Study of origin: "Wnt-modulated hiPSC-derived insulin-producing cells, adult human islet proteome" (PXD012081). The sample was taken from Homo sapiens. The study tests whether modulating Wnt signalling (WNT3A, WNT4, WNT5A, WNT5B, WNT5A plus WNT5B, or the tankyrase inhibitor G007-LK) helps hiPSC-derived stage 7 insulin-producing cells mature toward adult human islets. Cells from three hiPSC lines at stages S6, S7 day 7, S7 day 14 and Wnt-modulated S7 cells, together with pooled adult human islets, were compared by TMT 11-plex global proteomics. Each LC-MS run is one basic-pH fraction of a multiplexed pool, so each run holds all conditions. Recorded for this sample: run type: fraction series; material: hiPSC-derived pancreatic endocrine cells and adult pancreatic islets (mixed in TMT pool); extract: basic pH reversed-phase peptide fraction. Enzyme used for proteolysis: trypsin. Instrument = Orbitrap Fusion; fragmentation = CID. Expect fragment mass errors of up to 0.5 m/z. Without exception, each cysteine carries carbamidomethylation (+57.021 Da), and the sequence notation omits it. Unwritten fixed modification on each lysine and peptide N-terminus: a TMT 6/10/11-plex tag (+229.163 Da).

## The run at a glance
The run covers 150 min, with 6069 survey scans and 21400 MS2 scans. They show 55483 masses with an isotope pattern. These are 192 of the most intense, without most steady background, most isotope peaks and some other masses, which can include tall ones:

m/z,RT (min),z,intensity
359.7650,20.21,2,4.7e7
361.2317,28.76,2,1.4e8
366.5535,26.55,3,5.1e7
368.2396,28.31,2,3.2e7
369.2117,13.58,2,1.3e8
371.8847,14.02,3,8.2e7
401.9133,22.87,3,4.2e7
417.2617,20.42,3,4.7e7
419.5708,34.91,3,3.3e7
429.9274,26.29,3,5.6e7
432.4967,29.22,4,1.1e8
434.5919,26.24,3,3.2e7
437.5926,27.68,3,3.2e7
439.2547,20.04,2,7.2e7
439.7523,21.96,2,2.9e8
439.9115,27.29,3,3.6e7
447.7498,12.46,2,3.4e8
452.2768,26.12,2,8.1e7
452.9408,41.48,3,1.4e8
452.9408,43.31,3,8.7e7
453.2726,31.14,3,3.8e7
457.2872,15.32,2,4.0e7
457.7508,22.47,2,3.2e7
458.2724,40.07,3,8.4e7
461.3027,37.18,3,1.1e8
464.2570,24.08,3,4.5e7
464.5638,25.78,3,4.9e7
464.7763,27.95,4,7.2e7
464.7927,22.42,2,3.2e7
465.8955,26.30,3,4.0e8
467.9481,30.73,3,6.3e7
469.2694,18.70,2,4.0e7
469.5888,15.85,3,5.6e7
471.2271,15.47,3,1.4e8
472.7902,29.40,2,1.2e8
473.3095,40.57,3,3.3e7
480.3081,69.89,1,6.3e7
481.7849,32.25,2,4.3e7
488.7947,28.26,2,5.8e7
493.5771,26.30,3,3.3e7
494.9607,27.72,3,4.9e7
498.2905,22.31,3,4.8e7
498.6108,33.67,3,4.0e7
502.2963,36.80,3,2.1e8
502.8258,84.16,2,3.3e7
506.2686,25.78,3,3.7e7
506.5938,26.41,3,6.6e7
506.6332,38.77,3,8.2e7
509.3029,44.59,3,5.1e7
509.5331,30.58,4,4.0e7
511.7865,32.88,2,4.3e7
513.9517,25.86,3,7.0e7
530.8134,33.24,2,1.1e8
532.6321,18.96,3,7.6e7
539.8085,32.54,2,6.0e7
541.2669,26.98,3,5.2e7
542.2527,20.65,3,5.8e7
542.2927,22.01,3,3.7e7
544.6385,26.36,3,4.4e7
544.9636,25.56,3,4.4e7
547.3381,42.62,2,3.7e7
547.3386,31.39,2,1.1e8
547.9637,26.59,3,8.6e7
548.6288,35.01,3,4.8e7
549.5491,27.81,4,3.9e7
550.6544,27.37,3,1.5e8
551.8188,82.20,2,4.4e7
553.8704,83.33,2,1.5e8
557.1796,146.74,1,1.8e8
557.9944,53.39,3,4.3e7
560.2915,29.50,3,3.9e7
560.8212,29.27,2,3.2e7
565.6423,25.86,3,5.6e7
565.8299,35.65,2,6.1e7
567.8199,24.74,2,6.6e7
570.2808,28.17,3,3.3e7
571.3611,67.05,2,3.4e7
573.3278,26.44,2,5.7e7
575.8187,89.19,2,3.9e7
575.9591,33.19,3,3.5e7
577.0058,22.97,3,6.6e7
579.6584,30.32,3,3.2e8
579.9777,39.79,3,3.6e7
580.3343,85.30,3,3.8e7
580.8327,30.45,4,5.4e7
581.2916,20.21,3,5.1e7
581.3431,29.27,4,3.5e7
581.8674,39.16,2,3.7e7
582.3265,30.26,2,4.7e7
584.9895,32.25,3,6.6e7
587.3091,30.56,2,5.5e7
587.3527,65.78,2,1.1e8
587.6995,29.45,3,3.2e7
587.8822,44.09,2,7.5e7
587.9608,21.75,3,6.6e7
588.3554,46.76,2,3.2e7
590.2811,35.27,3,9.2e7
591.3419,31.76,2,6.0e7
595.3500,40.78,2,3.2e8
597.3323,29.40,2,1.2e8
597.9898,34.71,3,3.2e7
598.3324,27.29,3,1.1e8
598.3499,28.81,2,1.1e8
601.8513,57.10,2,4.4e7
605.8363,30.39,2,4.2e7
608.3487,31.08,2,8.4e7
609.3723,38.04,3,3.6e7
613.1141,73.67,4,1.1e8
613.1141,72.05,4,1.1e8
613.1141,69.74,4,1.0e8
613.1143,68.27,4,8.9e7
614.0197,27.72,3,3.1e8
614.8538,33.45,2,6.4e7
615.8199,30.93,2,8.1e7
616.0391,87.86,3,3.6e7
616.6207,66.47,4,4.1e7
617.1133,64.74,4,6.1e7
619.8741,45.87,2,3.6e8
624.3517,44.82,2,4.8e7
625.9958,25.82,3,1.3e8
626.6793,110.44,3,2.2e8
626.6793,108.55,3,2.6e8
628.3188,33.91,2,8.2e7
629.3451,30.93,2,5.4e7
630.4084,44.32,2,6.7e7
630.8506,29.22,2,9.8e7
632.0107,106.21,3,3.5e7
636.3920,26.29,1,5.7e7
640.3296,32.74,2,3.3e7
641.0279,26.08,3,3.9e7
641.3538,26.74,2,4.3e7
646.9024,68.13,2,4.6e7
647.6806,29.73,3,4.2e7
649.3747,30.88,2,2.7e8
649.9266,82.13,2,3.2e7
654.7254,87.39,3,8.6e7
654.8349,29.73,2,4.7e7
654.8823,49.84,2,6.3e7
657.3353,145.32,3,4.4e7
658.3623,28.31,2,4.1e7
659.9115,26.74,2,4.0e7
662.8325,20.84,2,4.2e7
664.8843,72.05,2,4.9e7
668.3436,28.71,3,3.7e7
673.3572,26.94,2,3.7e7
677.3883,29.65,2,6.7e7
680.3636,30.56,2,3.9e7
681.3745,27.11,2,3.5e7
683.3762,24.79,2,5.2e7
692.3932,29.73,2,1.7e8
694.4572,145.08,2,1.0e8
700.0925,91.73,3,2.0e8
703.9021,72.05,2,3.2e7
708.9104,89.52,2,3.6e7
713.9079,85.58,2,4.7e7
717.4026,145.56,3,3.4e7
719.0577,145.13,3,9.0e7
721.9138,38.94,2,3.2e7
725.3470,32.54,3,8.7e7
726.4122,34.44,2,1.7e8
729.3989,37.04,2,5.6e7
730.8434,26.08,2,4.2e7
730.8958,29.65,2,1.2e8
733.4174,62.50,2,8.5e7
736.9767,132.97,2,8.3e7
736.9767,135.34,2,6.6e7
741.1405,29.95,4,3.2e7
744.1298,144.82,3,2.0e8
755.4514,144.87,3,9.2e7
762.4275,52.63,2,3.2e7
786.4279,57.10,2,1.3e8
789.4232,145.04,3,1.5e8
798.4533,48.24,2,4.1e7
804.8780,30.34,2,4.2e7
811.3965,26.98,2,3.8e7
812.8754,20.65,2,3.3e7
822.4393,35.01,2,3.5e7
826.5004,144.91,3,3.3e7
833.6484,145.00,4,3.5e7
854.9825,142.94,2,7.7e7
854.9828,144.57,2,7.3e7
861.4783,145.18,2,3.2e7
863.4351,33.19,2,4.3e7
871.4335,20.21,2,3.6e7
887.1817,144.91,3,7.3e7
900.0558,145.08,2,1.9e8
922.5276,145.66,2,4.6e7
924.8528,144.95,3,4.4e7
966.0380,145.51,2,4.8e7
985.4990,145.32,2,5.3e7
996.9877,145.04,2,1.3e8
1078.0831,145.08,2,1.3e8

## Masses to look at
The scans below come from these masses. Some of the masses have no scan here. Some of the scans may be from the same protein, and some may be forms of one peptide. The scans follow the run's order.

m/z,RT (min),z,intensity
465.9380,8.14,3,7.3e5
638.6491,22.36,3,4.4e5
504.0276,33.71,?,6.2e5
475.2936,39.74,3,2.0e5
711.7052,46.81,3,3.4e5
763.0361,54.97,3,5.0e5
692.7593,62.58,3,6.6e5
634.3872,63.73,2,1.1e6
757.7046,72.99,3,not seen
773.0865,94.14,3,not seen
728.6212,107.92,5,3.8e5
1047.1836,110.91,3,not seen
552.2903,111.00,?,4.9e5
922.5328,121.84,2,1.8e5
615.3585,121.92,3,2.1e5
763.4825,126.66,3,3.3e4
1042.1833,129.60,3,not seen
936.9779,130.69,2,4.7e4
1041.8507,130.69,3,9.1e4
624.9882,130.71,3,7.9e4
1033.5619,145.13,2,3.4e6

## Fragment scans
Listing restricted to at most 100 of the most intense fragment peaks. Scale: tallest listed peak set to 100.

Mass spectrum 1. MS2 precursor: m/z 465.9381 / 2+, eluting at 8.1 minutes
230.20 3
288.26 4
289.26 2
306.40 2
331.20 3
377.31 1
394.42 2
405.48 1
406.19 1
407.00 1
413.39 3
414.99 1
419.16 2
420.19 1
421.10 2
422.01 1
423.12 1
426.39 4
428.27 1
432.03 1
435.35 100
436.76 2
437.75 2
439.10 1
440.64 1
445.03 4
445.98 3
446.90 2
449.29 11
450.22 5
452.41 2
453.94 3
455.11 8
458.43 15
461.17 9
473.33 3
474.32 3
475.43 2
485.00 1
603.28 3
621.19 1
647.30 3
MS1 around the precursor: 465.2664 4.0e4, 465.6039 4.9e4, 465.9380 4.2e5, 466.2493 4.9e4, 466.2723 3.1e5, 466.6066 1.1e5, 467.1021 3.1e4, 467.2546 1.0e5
Marked peaks: no ion series assigned
First choice: no confident match

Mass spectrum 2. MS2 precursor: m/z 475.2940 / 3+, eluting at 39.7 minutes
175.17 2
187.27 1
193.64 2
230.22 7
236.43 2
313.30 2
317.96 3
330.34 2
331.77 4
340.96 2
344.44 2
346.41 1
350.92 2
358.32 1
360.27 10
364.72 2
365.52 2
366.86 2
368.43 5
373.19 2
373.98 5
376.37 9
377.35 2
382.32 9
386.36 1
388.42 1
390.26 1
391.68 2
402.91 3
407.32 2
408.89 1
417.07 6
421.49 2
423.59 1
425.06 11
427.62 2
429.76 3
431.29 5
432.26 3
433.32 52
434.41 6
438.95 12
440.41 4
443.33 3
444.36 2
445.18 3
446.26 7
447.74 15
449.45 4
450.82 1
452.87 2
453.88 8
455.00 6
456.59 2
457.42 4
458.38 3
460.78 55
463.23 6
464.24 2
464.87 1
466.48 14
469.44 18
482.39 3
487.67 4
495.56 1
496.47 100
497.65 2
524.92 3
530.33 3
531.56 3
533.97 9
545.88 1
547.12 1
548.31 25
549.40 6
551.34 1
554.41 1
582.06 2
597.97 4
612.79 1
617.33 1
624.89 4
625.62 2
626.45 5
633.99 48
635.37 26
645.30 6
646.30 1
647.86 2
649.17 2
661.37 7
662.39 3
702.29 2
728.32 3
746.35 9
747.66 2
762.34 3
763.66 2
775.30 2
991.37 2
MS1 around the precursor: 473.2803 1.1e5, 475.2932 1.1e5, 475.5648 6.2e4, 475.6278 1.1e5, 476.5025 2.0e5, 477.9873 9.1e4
Marked peaks:
y1+ +K	376.37
y2+ +G	433.32
y3+ +D	548.31
y4+ +L	661.37
y5+ +T	762.34
y6++ +Y	463.23
b5++	438.95
b6++ +D	496.47
b7++ +G	524.92
y3-H2O+	530.33
b4-NH3+	746.35
parent-H2O+++	469.44
y1+ isotope	377.35
y2+ isotope	434.41
y3+ isotope	549.40
First choice: RLYTLDGK
Confidence in the match: confident
From: Serine/threonine-protein kinase DCLK1 (DCLK1, O15075)

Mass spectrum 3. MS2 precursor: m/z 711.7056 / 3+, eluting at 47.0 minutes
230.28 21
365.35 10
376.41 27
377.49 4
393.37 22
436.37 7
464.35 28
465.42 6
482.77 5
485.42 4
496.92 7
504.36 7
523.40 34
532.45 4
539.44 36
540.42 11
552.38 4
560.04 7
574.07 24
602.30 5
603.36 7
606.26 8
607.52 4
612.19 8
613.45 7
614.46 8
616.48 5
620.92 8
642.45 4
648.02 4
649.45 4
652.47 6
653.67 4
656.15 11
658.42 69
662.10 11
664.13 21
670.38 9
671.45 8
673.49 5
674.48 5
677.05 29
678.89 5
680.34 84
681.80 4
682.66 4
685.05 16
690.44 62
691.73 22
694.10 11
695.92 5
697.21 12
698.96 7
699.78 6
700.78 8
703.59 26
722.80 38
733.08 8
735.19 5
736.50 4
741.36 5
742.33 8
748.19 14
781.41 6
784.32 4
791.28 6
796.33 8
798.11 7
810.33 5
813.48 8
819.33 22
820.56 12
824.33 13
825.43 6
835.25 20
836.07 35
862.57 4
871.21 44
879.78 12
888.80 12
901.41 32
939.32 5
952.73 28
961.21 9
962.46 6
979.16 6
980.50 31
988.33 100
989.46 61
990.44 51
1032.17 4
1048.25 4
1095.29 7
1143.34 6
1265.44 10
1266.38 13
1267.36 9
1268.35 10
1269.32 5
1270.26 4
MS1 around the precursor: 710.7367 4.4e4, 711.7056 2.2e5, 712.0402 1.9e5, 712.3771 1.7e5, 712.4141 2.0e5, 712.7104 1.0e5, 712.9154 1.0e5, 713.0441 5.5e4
Marked peaks:
y1+ +K	376.41
y2+ +Y	539.44
y3+ +I	652.47
y5+ +DG	824.33
y10++	722.80
y13++ +APE	871.21
b1+ +Y	393.37
b2+ +A	464.35
b4+ +PE	690.44
b5+ +E	819.33
b8++ +GNR	574.07
b12++	798.11
b13++ +Y	879.78
a1+	365.35
a2+	436.37
y1+ isotope	377.49
b2+ isotope	465.42
y2+ isotope	540.42
y5+ isotope	825.43
First choice: YAPEEGNRYDGIYK
Confidence in the match: confident
From: E3 ubiquitin-protein ligase UHRF2 (UHRF2, Q96PU4)

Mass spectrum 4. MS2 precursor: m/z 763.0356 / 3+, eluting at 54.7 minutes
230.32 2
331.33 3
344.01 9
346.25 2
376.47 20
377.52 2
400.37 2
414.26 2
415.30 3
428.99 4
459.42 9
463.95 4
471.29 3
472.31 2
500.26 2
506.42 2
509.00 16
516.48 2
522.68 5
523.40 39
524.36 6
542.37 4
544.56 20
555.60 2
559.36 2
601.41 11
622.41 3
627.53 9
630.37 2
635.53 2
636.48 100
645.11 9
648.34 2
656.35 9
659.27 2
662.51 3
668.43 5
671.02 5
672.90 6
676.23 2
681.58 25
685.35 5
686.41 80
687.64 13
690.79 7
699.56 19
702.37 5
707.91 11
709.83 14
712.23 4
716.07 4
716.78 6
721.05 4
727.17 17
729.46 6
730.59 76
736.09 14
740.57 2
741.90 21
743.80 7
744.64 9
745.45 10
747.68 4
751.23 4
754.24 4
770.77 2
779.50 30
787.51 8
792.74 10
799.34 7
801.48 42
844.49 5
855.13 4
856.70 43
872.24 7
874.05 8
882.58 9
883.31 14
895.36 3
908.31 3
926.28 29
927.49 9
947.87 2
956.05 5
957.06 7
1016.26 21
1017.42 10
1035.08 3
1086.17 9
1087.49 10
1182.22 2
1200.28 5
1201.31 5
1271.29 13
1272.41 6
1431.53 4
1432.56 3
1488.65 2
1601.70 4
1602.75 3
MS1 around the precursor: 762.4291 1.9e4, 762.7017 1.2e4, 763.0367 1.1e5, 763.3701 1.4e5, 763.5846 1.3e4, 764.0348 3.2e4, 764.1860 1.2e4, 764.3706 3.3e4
Marked peaks:
y1+ +K	376.47
y2+ +M(ox)	523.40
y3+ +Y	686.41
y4++ +L	400.37
y5+ +G	856.70
y6++ +C	509.00
y7+ +A	1087.49
y9++ +CN	681.58
y11++ +PV	779.50
b2+ +NA	415.30
b10++	636.48
b12+ +CG	1488.65
b13+ +L	1601.70
b13++	801.48
b14++ +Y	883.31
y2-NH3+	506.42
y3-H2O+	668.43
b10-H2O++	627.53
b12-H2O++	736.09
b13-H2O++	792.74
b14-H2O++	874.05
a3+	516.48
b4+ or y8++	601.41
b5+ or y10++	730.59
y1+ isotope	377.52
y2+ isotope	524.36
b13+ isotope	1602.75
First choice: NAEGEPVCNACGLYM(ox)K
Confidence in the match: confident
From: Transcription factor GATA-4 (GATA4, P43694) (or a close relative)

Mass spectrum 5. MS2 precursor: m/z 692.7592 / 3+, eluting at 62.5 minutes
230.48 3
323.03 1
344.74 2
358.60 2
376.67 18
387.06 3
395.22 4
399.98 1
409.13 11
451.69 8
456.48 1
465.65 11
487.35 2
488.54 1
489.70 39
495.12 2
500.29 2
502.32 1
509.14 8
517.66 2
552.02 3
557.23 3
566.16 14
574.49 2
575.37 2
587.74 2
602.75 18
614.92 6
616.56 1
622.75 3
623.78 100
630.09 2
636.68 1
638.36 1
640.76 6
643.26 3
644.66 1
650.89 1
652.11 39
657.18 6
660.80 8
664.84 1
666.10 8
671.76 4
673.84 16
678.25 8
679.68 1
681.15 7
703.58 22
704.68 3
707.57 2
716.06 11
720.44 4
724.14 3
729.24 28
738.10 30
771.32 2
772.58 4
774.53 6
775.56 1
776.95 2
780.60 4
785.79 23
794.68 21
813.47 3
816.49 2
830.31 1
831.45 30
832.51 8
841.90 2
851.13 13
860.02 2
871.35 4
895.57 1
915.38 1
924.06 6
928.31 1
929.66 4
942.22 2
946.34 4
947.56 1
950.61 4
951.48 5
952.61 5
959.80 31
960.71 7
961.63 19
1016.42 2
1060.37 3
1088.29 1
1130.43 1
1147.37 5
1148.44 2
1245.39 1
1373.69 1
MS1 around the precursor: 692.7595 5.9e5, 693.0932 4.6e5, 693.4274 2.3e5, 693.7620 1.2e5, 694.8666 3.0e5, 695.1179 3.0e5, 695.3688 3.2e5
Marked peaks:
y1+ +K	376.67
y2+ +L	489.70
y3+ +I	602.75
y4+ +T	703.58
y6+ +GA	831.45
y9++ +SND	574.49
b4++	409.13
b6++ +IS	509.14
b7++ +N	566.16
b8++ +D	623.78
b9++ +G	652.11
b11++ +AT	738.10
b12++ +I	794.68
b13++ +L	851.13
b11-H2O++	729.24
b12-H2O++	785.79
b5++ or y7-NH3++	465.65
y4+ isotope	704.68
y6+ isotope	832.51
First choice: GKATISNDGATILK
Confidence in the match: confident
From: T-complex protein 1 subunit eta (CCT7, Q99832)

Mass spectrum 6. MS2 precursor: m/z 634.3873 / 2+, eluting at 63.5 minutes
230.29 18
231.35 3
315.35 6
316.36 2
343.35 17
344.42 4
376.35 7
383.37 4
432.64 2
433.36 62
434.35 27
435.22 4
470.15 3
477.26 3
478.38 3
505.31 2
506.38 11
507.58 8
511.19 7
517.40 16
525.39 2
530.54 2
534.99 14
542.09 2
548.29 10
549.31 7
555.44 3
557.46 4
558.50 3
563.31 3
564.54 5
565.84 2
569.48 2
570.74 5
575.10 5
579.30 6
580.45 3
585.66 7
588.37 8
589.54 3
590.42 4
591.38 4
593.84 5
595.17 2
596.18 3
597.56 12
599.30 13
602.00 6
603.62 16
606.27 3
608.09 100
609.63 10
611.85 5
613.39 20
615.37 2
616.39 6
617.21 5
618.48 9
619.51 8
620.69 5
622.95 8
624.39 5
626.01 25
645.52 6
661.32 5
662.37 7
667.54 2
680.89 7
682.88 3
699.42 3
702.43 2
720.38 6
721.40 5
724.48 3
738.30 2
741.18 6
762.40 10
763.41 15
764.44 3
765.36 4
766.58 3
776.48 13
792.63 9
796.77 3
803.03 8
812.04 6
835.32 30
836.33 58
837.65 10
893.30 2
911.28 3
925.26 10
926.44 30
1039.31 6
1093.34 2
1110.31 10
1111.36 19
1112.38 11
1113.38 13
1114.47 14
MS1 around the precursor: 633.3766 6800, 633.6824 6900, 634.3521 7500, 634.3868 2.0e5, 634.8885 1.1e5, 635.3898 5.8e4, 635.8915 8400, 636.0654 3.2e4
Against scan 2, the neutral mass is about 156.10 Da lighter. The peaks in common include that scan's y1+, y2+, y3+, y4+ and y5+.
Marked peaks:
y1+ +K	376.35
y2+ +G	433.36
y3+ +D	548.29
y4+ +L	661.32
y5+ +T	762.40
b1+ +L	343.35
b2+ +Y	506.38
b4+ +TL	720.38
b5+ +D	835.32
b4-H2O+	702.43
a1+	315.35
a3+	579.30
First choice: LYTLDGK
Confidence in the match: confident
From: Serine/threonine-protein kinase DCLK1 (DCLK1, O15075) (or a close relative)

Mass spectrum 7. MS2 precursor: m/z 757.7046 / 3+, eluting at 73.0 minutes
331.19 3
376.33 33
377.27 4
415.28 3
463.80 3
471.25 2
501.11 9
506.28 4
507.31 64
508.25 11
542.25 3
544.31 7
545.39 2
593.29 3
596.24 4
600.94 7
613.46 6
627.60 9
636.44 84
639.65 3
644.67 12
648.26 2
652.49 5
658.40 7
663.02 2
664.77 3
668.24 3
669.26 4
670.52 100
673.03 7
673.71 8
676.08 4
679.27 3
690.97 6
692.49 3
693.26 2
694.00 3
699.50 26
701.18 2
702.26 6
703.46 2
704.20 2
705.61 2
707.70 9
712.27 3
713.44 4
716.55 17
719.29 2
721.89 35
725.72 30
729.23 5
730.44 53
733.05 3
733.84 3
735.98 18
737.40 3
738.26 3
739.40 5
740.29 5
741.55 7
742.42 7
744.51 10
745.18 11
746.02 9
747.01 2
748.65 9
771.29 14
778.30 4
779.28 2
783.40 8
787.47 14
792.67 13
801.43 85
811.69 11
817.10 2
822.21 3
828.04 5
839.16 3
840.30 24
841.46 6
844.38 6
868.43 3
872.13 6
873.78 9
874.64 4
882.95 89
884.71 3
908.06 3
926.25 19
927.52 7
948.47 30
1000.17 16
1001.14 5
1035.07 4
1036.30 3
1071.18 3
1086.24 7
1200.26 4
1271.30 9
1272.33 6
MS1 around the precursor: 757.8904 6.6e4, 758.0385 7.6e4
Relative to scan 4, this peptide measures about 15.99 Da lighter. Shared peaks include that scan's b2+, b10++, b13++, b14++ and y1+. Moved by the same mass, divided by the ion's charge: that scan's y2+ to 507.31, y3+ to 670.52, y5+ to 840.30, y6++ to 501.11, y9++ to 673.71.
Marked peaks:
y1+ +K	376.33
y2+ +M	507.31
y3+ +Y	670.52
y4+ +L	783.40
y5+ +G	840.30
y6++ +C	501.11
y9++ +CNA	673.71
y11++ +PV	771.29
b2+ +NA	415.28
b3+ +E	544.31
b5+ +GE	730.44
b7+ +PV	926.25
b10++ +CNA	636.44
b11++ +C	716.55
b12++ +G	745.18
b13++ +L	801.43
b14++ +Y	882.95
b15++ +M	948.47
b12-H2O++	735.98
y1+ isotope	377.27
y2+ isotope	508.25
b3+ isotope	545.39
y5+ isotope	841.46
First choice: NAEGEPVCNACGLYMK
Confidence in the match: confident
From: Transcription factor GATA-4 (GATA4, P43694) (or a close relative)

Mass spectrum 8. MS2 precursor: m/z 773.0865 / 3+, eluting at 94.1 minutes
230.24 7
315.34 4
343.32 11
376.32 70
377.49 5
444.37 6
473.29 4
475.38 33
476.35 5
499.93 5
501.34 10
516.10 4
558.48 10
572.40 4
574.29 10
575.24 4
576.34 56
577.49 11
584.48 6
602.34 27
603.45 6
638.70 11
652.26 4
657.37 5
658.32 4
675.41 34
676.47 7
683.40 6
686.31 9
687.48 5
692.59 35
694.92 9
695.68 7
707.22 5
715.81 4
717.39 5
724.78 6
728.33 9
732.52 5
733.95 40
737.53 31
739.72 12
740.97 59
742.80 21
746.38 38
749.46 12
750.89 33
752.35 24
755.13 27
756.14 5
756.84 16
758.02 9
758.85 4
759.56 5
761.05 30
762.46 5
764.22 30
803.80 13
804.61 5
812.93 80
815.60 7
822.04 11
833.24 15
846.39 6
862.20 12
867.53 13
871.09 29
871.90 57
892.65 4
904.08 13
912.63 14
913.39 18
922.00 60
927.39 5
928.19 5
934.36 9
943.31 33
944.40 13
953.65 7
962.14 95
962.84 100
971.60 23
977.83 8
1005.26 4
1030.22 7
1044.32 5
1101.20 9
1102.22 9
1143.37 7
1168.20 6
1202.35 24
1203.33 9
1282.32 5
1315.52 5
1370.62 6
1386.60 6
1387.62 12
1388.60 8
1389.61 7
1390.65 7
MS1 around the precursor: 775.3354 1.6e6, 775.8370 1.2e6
Marked peaks:
y1+ +K	376.32
y2+ +V	475.38
y3+ +T	576.34
y4+ +V	675.41
y5+ +A	746.38
y6+ +S	833.24
y7+ +T	934.36
b3+ +TVA	501.34
b6+ +GGA	686.31
b11++	692.59
b12++ +T	742.80
b14++ +SA	822.04
b15++ +V	871.90
b16++ +T	922.00
b17++ +V	971.60
b12-H2O++	733.95
b14-H2O++	812.93
a3+	473.29
b4+ or y3-H2O+	558.48
y1+ isotope	377.49
y2+ isotope	476.35
y3+ isotope	577.49
y4+ isotope	676.47
b6+ isotope	687.48
First choice: TVAGGAW(diox)TYNTTSAVTVK
Confidence in the match: fairly confident
From: Large ribosomal subunit protein eL43 (RPL37A, P61513)

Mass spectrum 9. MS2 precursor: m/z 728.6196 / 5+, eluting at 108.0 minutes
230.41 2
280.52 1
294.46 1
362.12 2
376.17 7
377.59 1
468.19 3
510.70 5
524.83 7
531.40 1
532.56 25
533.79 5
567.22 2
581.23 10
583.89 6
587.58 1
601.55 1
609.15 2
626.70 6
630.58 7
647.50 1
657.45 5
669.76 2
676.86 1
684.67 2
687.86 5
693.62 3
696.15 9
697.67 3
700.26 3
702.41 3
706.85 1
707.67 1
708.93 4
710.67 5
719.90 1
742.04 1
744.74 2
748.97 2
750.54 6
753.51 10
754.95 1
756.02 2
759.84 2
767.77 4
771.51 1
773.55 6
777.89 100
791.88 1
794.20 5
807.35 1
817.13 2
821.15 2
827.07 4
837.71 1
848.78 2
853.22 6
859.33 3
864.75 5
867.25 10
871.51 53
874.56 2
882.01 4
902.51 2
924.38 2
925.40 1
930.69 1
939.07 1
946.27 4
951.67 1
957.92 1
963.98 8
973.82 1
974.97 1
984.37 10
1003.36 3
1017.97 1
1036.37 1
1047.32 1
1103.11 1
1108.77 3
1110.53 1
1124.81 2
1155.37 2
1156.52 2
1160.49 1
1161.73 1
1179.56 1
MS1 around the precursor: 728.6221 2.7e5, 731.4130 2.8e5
Marked peaks:
y3+ +GVK	532.56
y8++	696.15
y19+++	963.98
b2+ +KY	750.54
b6++	581.23
b10++	817.13
b12++ +EE	946.27
First choice: KYPSIIVNCVEEKPKECN(deam)GVK at M+1
Confidence in the match: fairly confident
From: 5'-3' exoribonuclease 2 (XRN2, Q9H0D6)

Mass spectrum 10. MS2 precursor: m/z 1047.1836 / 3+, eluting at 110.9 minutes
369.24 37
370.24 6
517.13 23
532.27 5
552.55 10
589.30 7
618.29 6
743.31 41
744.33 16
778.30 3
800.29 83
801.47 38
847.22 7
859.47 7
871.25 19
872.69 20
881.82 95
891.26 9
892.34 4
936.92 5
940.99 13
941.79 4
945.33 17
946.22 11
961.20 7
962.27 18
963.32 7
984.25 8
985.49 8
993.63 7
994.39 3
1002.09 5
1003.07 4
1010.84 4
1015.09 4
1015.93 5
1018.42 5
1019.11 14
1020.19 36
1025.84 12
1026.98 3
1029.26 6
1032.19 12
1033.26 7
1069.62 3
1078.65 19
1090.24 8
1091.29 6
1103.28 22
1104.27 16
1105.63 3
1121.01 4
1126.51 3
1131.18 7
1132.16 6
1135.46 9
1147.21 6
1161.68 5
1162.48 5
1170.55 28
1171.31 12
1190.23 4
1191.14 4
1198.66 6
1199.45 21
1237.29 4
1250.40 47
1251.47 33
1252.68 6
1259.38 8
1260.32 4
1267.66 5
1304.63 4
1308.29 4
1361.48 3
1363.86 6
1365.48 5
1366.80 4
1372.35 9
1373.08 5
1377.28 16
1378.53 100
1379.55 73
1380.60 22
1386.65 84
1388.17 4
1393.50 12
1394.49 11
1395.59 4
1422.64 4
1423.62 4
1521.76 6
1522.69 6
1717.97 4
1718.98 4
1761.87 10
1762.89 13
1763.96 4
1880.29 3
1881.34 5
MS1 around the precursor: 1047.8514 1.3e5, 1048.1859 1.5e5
Marked peaks:
y3+ +PPR	369.24
y4+ +Y	532.27
y5+ +G	589.30
y7+ +PG	743.31
y8+ +G	800.29
y9+ +A	871.25
y10+ +L	984.25
y12+ +QM(ox)	1259.38
y13+ +Y	1422.64
y16+ +PNQ	1761.87
y16++	881.82
y17++ +Q	945.33
y18++ +F	1019.11
y20++ +AA	1090.24
b3+ +M(ox)LQ	618.29
b5+ +TQ	847.22
b6+ +N	961.20
b7+ +A	1032.19
b8+ +A	1103.28
b9+ +F	1250.40
b10+ +Q	1378.53
b13++ +PNQ	859.47
b14++ +Y	940.99
b16++ +QM(ox)	1078.65
b17++ +L	1135.46
b18++ +A	1170.55
b19++ +G	1199.45
b22++ +PGG	1304.63
b23++ +Y	1386.65
b10-NH3+	1361.48
b23-H2O++	1377.28
y3+ isotope	370.24
y7+ isotope	744.33
y8+ isotope	801.47
b7+ isotope	1033.26
b8+ isotope	1104.27
b9+ isotope	1251.47
y12+ isotope	1260.32
b10+ isotope	1379.55
y13+ isotope	1423.62
y16+ isotope	1762.89
First choice: M(ox)LQTQNAAFQPNQYQM(ox)LAGPGGYPPR
Confidence in the match: confident
From: 5'-3' exoribonuclease 2 (XRN2, Q9H0D6)

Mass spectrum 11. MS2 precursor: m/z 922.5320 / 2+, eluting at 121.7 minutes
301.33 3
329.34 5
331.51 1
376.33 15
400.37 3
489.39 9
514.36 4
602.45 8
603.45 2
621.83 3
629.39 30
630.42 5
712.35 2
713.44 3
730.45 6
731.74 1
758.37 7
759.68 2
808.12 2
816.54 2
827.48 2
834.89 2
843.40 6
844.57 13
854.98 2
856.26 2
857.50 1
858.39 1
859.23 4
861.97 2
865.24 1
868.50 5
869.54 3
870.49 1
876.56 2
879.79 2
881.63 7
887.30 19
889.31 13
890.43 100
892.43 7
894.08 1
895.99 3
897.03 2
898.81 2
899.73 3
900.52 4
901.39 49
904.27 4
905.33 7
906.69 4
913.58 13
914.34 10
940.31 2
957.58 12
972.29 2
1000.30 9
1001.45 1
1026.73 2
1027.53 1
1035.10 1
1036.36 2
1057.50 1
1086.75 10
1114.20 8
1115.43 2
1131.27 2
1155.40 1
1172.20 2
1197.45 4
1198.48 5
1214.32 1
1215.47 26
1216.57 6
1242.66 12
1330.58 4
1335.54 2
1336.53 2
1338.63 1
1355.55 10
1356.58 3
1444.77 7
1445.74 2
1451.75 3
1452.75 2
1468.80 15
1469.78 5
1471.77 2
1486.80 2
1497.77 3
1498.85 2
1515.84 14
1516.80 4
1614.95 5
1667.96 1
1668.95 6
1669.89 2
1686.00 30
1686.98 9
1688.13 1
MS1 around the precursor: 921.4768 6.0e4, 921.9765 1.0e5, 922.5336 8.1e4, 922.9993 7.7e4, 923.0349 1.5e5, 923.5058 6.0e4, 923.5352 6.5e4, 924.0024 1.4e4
Marked peaks:
y1+ +K	376.33
y2+ +L	489.39
y3+ +L	602.45
y5+ +NQ	844.57
y6+ +L	957.58
y7+ +E	1086.75
y10+ +NDE	1444.77
y11+ +A	1515.84
b1+ +V	329.34
b2+ +A	400.37
b3+ +N	514.36
b4+ +D	629.39
b5+ +E	758.37
b6+ +E	887.30
b9+ +LNQ	1242.66
b10+ +L	1355.55
b11+ +L	1468.80
y4-NH3+	713.44
y5-NH3+	827.48
y11-H2O+	1497.77
b11-NH3+	1451.75
a1+	301.33
parent-H2O++	913.58
y3+ isotope	603.45
b4+ isotope	630.42
b10+ isotope	1356.58
y10+ isotope	1445.74
b11-NH3+ isotope	1452.75
b11+ isotope	1469.78
y11+ isotope	1516.80
First choice: VANDEELNQLLK
Confidence in the match: confident
From: Core histone macro-H2A.1 (MACROH2A1, O75367) (or a close relative)

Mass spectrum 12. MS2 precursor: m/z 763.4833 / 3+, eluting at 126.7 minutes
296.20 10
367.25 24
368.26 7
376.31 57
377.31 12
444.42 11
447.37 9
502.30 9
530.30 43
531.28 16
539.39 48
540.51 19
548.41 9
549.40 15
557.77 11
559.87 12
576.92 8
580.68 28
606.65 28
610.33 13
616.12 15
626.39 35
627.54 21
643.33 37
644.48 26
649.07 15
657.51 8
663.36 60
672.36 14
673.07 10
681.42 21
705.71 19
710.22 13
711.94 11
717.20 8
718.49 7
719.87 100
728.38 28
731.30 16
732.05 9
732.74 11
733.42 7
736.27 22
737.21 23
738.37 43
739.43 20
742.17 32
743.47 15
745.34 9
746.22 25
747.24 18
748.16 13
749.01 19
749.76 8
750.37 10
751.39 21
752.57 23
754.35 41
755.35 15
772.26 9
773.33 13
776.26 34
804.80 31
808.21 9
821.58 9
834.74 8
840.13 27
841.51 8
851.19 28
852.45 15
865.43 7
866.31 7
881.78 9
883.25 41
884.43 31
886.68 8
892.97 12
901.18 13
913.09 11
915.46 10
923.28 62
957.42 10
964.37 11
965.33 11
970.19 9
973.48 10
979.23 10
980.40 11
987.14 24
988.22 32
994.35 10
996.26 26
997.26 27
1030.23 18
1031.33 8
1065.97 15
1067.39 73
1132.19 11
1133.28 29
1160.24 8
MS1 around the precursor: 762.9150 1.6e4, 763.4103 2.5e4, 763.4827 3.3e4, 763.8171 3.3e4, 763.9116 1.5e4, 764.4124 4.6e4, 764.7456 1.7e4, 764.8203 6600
Marked peaks:
y1+ +K	376.31
y2+ +A	447.37
y3+ +Y	610.33
y4+ +A	681.42
y5+ +G	738.37
y8++ +LLI	539.39
y13++	923.28
b7++	606.65
b9++ +LL	719.87
b10++ +I	776.26
b11++ +G	804.80
b12++ +A	840.13
y12-H2O++	865.43
y4-H2O+ or b8++	663.36
y1+ isotope	377.31
y5+ isotope	739.43
First choice: TIPGKQQLLIGAYAK
Confidence in the match: fairly confident
From: T-complex protein 1 subunit eta (CCT7, Q99832)

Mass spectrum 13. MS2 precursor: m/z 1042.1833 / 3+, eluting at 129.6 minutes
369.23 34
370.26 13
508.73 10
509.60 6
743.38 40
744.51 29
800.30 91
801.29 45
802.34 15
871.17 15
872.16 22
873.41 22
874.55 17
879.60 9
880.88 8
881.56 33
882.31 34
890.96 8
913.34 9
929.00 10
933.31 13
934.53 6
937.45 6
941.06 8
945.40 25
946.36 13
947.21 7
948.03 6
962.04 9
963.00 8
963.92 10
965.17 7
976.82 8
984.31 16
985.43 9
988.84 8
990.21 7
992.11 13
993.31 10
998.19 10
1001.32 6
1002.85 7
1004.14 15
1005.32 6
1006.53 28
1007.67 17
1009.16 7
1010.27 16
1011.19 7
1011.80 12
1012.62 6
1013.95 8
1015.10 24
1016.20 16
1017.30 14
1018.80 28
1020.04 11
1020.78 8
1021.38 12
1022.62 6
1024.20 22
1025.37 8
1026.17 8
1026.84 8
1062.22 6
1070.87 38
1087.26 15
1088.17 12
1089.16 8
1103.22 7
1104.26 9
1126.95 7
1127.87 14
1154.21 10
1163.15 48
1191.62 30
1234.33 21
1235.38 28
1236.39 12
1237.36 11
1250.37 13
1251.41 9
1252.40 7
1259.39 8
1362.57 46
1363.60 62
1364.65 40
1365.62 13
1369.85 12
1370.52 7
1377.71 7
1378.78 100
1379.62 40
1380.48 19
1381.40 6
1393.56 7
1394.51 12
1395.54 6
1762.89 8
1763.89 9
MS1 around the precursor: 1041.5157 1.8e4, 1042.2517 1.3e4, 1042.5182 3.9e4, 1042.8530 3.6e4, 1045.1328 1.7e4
Against scan 10, the neutral mass is about 15.00 Da lighter. Shared peaks include that scan's y3+, y7+, y8+, y9+, y10+, y16++, y17++ and y18++. Shifted by that mass, divided by the ion's charge: that scan's b9+ to 1235.38, b10+ to 1363.60, b14++ to 933.31, b16++ to 1070.87, b17++ to 1127.87.
Marked peaks:
y3+ +PPR	369.23
y7+	743.38
y8+ +G	800.30
y9+ +A	871.17
y10+ +L	984.31
y16++	881.56
y17++ +Q	945.40
y18++ +F	1018.80
b9+	1235.38
b10+ +Q	1363.60
b14++	933.31
b16++ +QM(ox)	1070.87
b17++ +L	1127.87
b18++ +A	1163.15
b19++ +G	1191.62
b23++	1378.78
b18-H2O++	1154.21
b23-H2O++	1369.85
y8+ isotope	801.29
y10+ isotope	985.43
b9+ isotope	1236.39
b10+ isotope	1364.65
First choice: MLQTQN(deam)AAFQPNQYQM(ox)LAGPGGYPPR
Confidence in the match: tentative
Other candidates: MLQTQ(deam)NAAFQPNQYQM(ox)LAGPGGYPPR, doubtful; MLQTQNAAFQPN(deam)QYQM(ox)LAGPGGYPPR, doubtful; MLQ(deam)TQNAAFQPNQYQM(ox)LAGPGGYPPR, doubtful
Positional isomers that this scan does not fully resolve.
From: 5'-3' exoribonuclease 2 (XRN2, Q9H0D6), if the peptide is right

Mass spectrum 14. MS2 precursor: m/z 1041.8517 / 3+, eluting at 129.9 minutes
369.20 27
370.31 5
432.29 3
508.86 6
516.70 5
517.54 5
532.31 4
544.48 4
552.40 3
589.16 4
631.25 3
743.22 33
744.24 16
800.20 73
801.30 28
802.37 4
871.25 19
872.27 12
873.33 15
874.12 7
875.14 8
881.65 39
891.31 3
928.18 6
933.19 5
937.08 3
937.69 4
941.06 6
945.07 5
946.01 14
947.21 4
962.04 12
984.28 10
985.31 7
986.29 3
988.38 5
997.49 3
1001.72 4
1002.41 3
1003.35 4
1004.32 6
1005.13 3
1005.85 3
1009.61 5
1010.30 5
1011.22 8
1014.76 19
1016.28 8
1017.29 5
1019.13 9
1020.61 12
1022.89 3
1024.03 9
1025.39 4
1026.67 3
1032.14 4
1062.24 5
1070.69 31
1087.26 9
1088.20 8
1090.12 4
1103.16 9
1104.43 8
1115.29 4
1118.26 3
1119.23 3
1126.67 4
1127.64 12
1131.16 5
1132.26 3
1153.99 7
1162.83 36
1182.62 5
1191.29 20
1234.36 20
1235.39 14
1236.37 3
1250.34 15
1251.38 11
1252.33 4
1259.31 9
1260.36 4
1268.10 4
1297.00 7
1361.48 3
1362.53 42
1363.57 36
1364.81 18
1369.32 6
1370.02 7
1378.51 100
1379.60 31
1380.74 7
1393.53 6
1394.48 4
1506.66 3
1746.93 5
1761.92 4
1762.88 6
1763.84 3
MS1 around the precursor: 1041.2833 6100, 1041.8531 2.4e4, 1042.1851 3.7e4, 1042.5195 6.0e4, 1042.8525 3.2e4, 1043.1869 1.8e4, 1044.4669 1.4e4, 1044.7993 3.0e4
Relative to scan 10, this peptide measures about 16.00 Da lighter. The peaks in common include scan 10's y3+, y5+, y7+, y8+, y9+, y10+, y16++ and y18++. Moved by the same mass, divided by the ion's charge: that scan's b9+ to 1234.36, b10+ to 1362.53, b16++ to 1070.69, b18++ to 1162.83, b19++ to 1191.29.
Marked peaks:
y3+ +PPR	369.20
y5+ +GY	589.16
y7+ +PG	743.22
y8+ +G	800.20
y9+ +A	871.25
y10+ +L	984.28
y16++	881.65
y18++ +FQ	1019.13
b9+	1234.36
b10+ +Q	1362.53
b16++	1070.69
b18++ +LA	1162.83
b19++ +G	1191.29
b21++ +PG	1268.10
b23++ +GY	1378.51
y3+ isotope	370.31
y7+ isotope	744.24
y8+ isotope	801.30
y9+ isotope	872.27
y10+ isotope	985.31
b9+ isotope	1235.39
b10+ isotope	1363.57
First choice: MLQTQNAAFQPNQYQM(ox)LAGPGGYPPR
Confidence in the match: fairly confident
From: 5'-3' exoribonuclease 2 (XRN2, Q9H0D6)

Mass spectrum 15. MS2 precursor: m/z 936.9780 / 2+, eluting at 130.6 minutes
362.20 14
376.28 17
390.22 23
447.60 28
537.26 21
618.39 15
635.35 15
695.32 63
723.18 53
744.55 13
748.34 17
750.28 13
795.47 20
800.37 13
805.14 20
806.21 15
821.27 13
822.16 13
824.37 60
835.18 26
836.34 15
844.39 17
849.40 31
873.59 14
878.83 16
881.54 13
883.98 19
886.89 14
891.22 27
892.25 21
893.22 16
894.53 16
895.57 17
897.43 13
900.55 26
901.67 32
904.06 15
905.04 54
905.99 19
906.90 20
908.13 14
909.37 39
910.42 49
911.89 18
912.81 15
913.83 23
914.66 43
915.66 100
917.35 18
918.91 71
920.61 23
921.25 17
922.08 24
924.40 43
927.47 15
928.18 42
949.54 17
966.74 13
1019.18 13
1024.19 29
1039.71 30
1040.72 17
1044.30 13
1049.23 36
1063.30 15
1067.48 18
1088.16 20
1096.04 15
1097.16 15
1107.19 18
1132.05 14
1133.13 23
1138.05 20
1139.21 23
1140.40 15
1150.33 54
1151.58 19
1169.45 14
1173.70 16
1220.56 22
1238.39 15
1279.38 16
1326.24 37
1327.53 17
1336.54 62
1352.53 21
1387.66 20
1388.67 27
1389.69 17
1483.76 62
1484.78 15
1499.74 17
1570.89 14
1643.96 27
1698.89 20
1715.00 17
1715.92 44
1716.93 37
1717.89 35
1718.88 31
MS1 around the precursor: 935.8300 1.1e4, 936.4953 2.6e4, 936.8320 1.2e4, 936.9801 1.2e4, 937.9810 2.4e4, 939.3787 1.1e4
Marked peaks:
y5+	635.35
y6+ +L	748.34
y7+ +T	849.40
y9+ +LS	1049.23
y10+ +T	1150.33
y11+ +E	1279.38
y12+ +G	1336.54
y13+ +F	1483.76
b1+ +C	390.22
b2+ +F	537.26
b4+ +GE	723.18
b5+ +T	824.37
b7+ +LS	1024.19
b9+ +TL	1238.39
b10+ +N	1352.53
b11+ +F	1499.74
b13+ +AQ	1698.89
b9-H2O+	1220.56
a1+	362.20
a6+	909.37
parent-H2O++	928.18
y13+ isotope	1484.78
First choice: CFGETLSTLNFAQR
Confidence in the match: confident
From: Kinesin-like protein KIF15 (KIF15, Q9NS87)

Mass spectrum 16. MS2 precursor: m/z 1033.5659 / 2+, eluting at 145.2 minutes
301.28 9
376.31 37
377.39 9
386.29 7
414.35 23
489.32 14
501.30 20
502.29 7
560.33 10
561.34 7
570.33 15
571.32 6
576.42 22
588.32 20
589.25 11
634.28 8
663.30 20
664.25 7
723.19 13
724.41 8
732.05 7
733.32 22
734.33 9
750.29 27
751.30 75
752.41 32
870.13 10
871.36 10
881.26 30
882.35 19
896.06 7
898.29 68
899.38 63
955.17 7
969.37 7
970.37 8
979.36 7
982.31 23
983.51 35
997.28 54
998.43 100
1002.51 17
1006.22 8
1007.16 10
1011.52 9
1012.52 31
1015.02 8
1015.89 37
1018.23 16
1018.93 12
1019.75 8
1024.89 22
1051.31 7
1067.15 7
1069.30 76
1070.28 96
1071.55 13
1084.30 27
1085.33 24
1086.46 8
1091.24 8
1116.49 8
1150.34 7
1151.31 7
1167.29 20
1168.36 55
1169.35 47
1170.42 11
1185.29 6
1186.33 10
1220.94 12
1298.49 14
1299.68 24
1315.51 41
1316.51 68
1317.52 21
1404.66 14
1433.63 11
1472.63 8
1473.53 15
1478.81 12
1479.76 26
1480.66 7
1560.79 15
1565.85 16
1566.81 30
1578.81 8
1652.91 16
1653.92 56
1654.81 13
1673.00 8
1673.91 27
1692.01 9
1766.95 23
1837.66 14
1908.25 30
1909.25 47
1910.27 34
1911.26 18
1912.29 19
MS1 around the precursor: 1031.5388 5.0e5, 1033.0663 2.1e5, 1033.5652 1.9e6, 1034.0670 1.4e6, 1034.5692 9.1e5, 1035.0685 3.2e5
Marked peaks:
y1+ +K	376.31
y2+ +I	489.32
y4+ +SS	663.30
y5+ +S	750.29
y6+ +M	881.26
y7+ +T	982.31
y8+ +S	1069.30
y9+ +V	1168.36
y10+ +F	1315.51
y11+ +Y	1478.81
y12+ +S	1565.85
b2+ +AI	414.35
b3+ +S	501.30
b4+ +S	588.32
b5+ +Y	751.30
b6+ +F	898.29
b7+ +V	997.28
b8+ +S	1084.30
b9+ +T	1185.29
b10+ +M	1316.51
y8-H2O+	1051.31
y9-H2O+	1150.34
b4-H2O+	570.33
b7-H2O+	979.36
b9-H2O+	1167.29
b12-H2O+	1472.63
a2+	386.29
a5+	723.19
a7+	969.37
b5-H2O+ or y5-NH3+	733.32
b10-H2O+ or y10-NH3+	1298.49
y1+ isotope	377.39
b3+ isotope	502.29
b4-H2O+ isotope	571.32
y4+ isotope	664.25
b5+ isotope	752.41
y6+ isotope	882.35
y9+ isotope	1169.35
b10+ isotope	1317.52
First choice: AISSYFVSTMSSSIK
Confidence in the match: confident
From: Core histone macro-H2A.1 (MACROH2A1, O75367)

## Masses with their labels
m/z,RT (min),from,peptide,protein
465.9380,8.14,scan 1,unlabelled,-
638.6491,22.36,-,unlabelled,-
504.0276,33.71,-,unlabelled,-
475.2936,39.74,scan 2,RLYTLDGK,DCLK1
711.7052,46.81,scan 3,YAPEEGNRYDGIYK,UHRF2
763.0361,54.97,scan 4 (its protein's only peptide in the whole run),NAEGEPVCNACGLYM(ox)K,GATA4 (or a close relative) (rests on one peptide)
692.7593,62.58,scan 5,GKATISNDGATILK,CCT7
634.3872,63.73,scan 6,LYTLDGK,DCLK1 (or a close relative)
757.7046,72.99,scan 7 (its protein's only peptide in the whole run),NAEGEPVCNACGLYMK,GATA4 (or a close relative) (rests on one peptide)
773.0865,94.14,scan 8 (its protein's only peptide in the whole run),TVAGGAW(diox)TYNTTSAVTVK,RPL37A (rests on one peptide)
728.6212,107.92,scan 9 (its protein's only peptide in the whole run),KYPSIIVNCVEEKPKECN(deam)GVK at M+1,XRN2 (rests on one peptide)
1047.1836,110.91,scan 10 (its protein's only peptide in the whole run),M(ox)LQTQNAAFQPNQYQM(ox)LAGPGGYPPR,XRN2 (rests on one peptide)
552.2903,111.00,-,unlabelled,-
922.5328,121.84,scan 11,VANDEELNQLLK,MACROH2A1 (or a close relative)
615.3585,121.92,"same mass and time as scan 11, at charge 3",VANDEELNQLLK,MACROH2A1 (or a close relative)
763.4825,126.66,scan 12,TIPGKQQLLIGAYAK,CCT7
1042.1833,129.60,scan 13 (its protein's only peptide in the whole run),MLQTQN(deam)AAFQPNQYQM(ox)LAGPGGYPPR (uncertain),"XRN2, if the peptide is right (rests on one peptide)"
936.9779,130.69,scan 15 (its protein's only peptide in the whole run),CFGETLSTLNFAQR,KIF15 (rests on one peptide)
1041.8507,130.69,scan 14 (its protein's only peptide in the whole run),MLQTQNAAFQPNQYQM(ox)LAGPGGYPPR,XRN2 (rests on one peptide)
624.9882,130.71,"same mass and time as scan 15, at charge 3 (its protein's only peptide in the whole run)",CFGETLSTLNFAQR,KIF15 (rests on one peptide)
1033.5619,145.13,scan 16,AISSYFVSTMSSSIK,MACROH2A1

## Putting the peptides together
- Scans 2 and 6: 2 peptides of Serine/threonine-protein kinase DCLK1 (DCLK1, O15075). These scans cover residues 233-240 of its 740 residues. 1 of the peptides could also come from a close relative.
- Scans 5 and 12: 2 peptides of T-complex protein 1 subunit eta (CCT7, Q99832). These scans cover residues 54-67 and 426-440 of its 543 residues.
- Scans 9, 10 and 14: 2 peptides of 5'-3' exoribonuclease 2 (XRN2, Q9H0D6). These scans cover residues 13-33 and 896-921 of its 950 residues. Scan 13 may belong here too.
- Scans 11 and 16: 2 peptides of Core histone macro-H2A.1 (MACROH2A1, O75367). These scans cover residues 85-96 and 330-344 of its 369 residues. 1 of the peptides could also come from a close relative.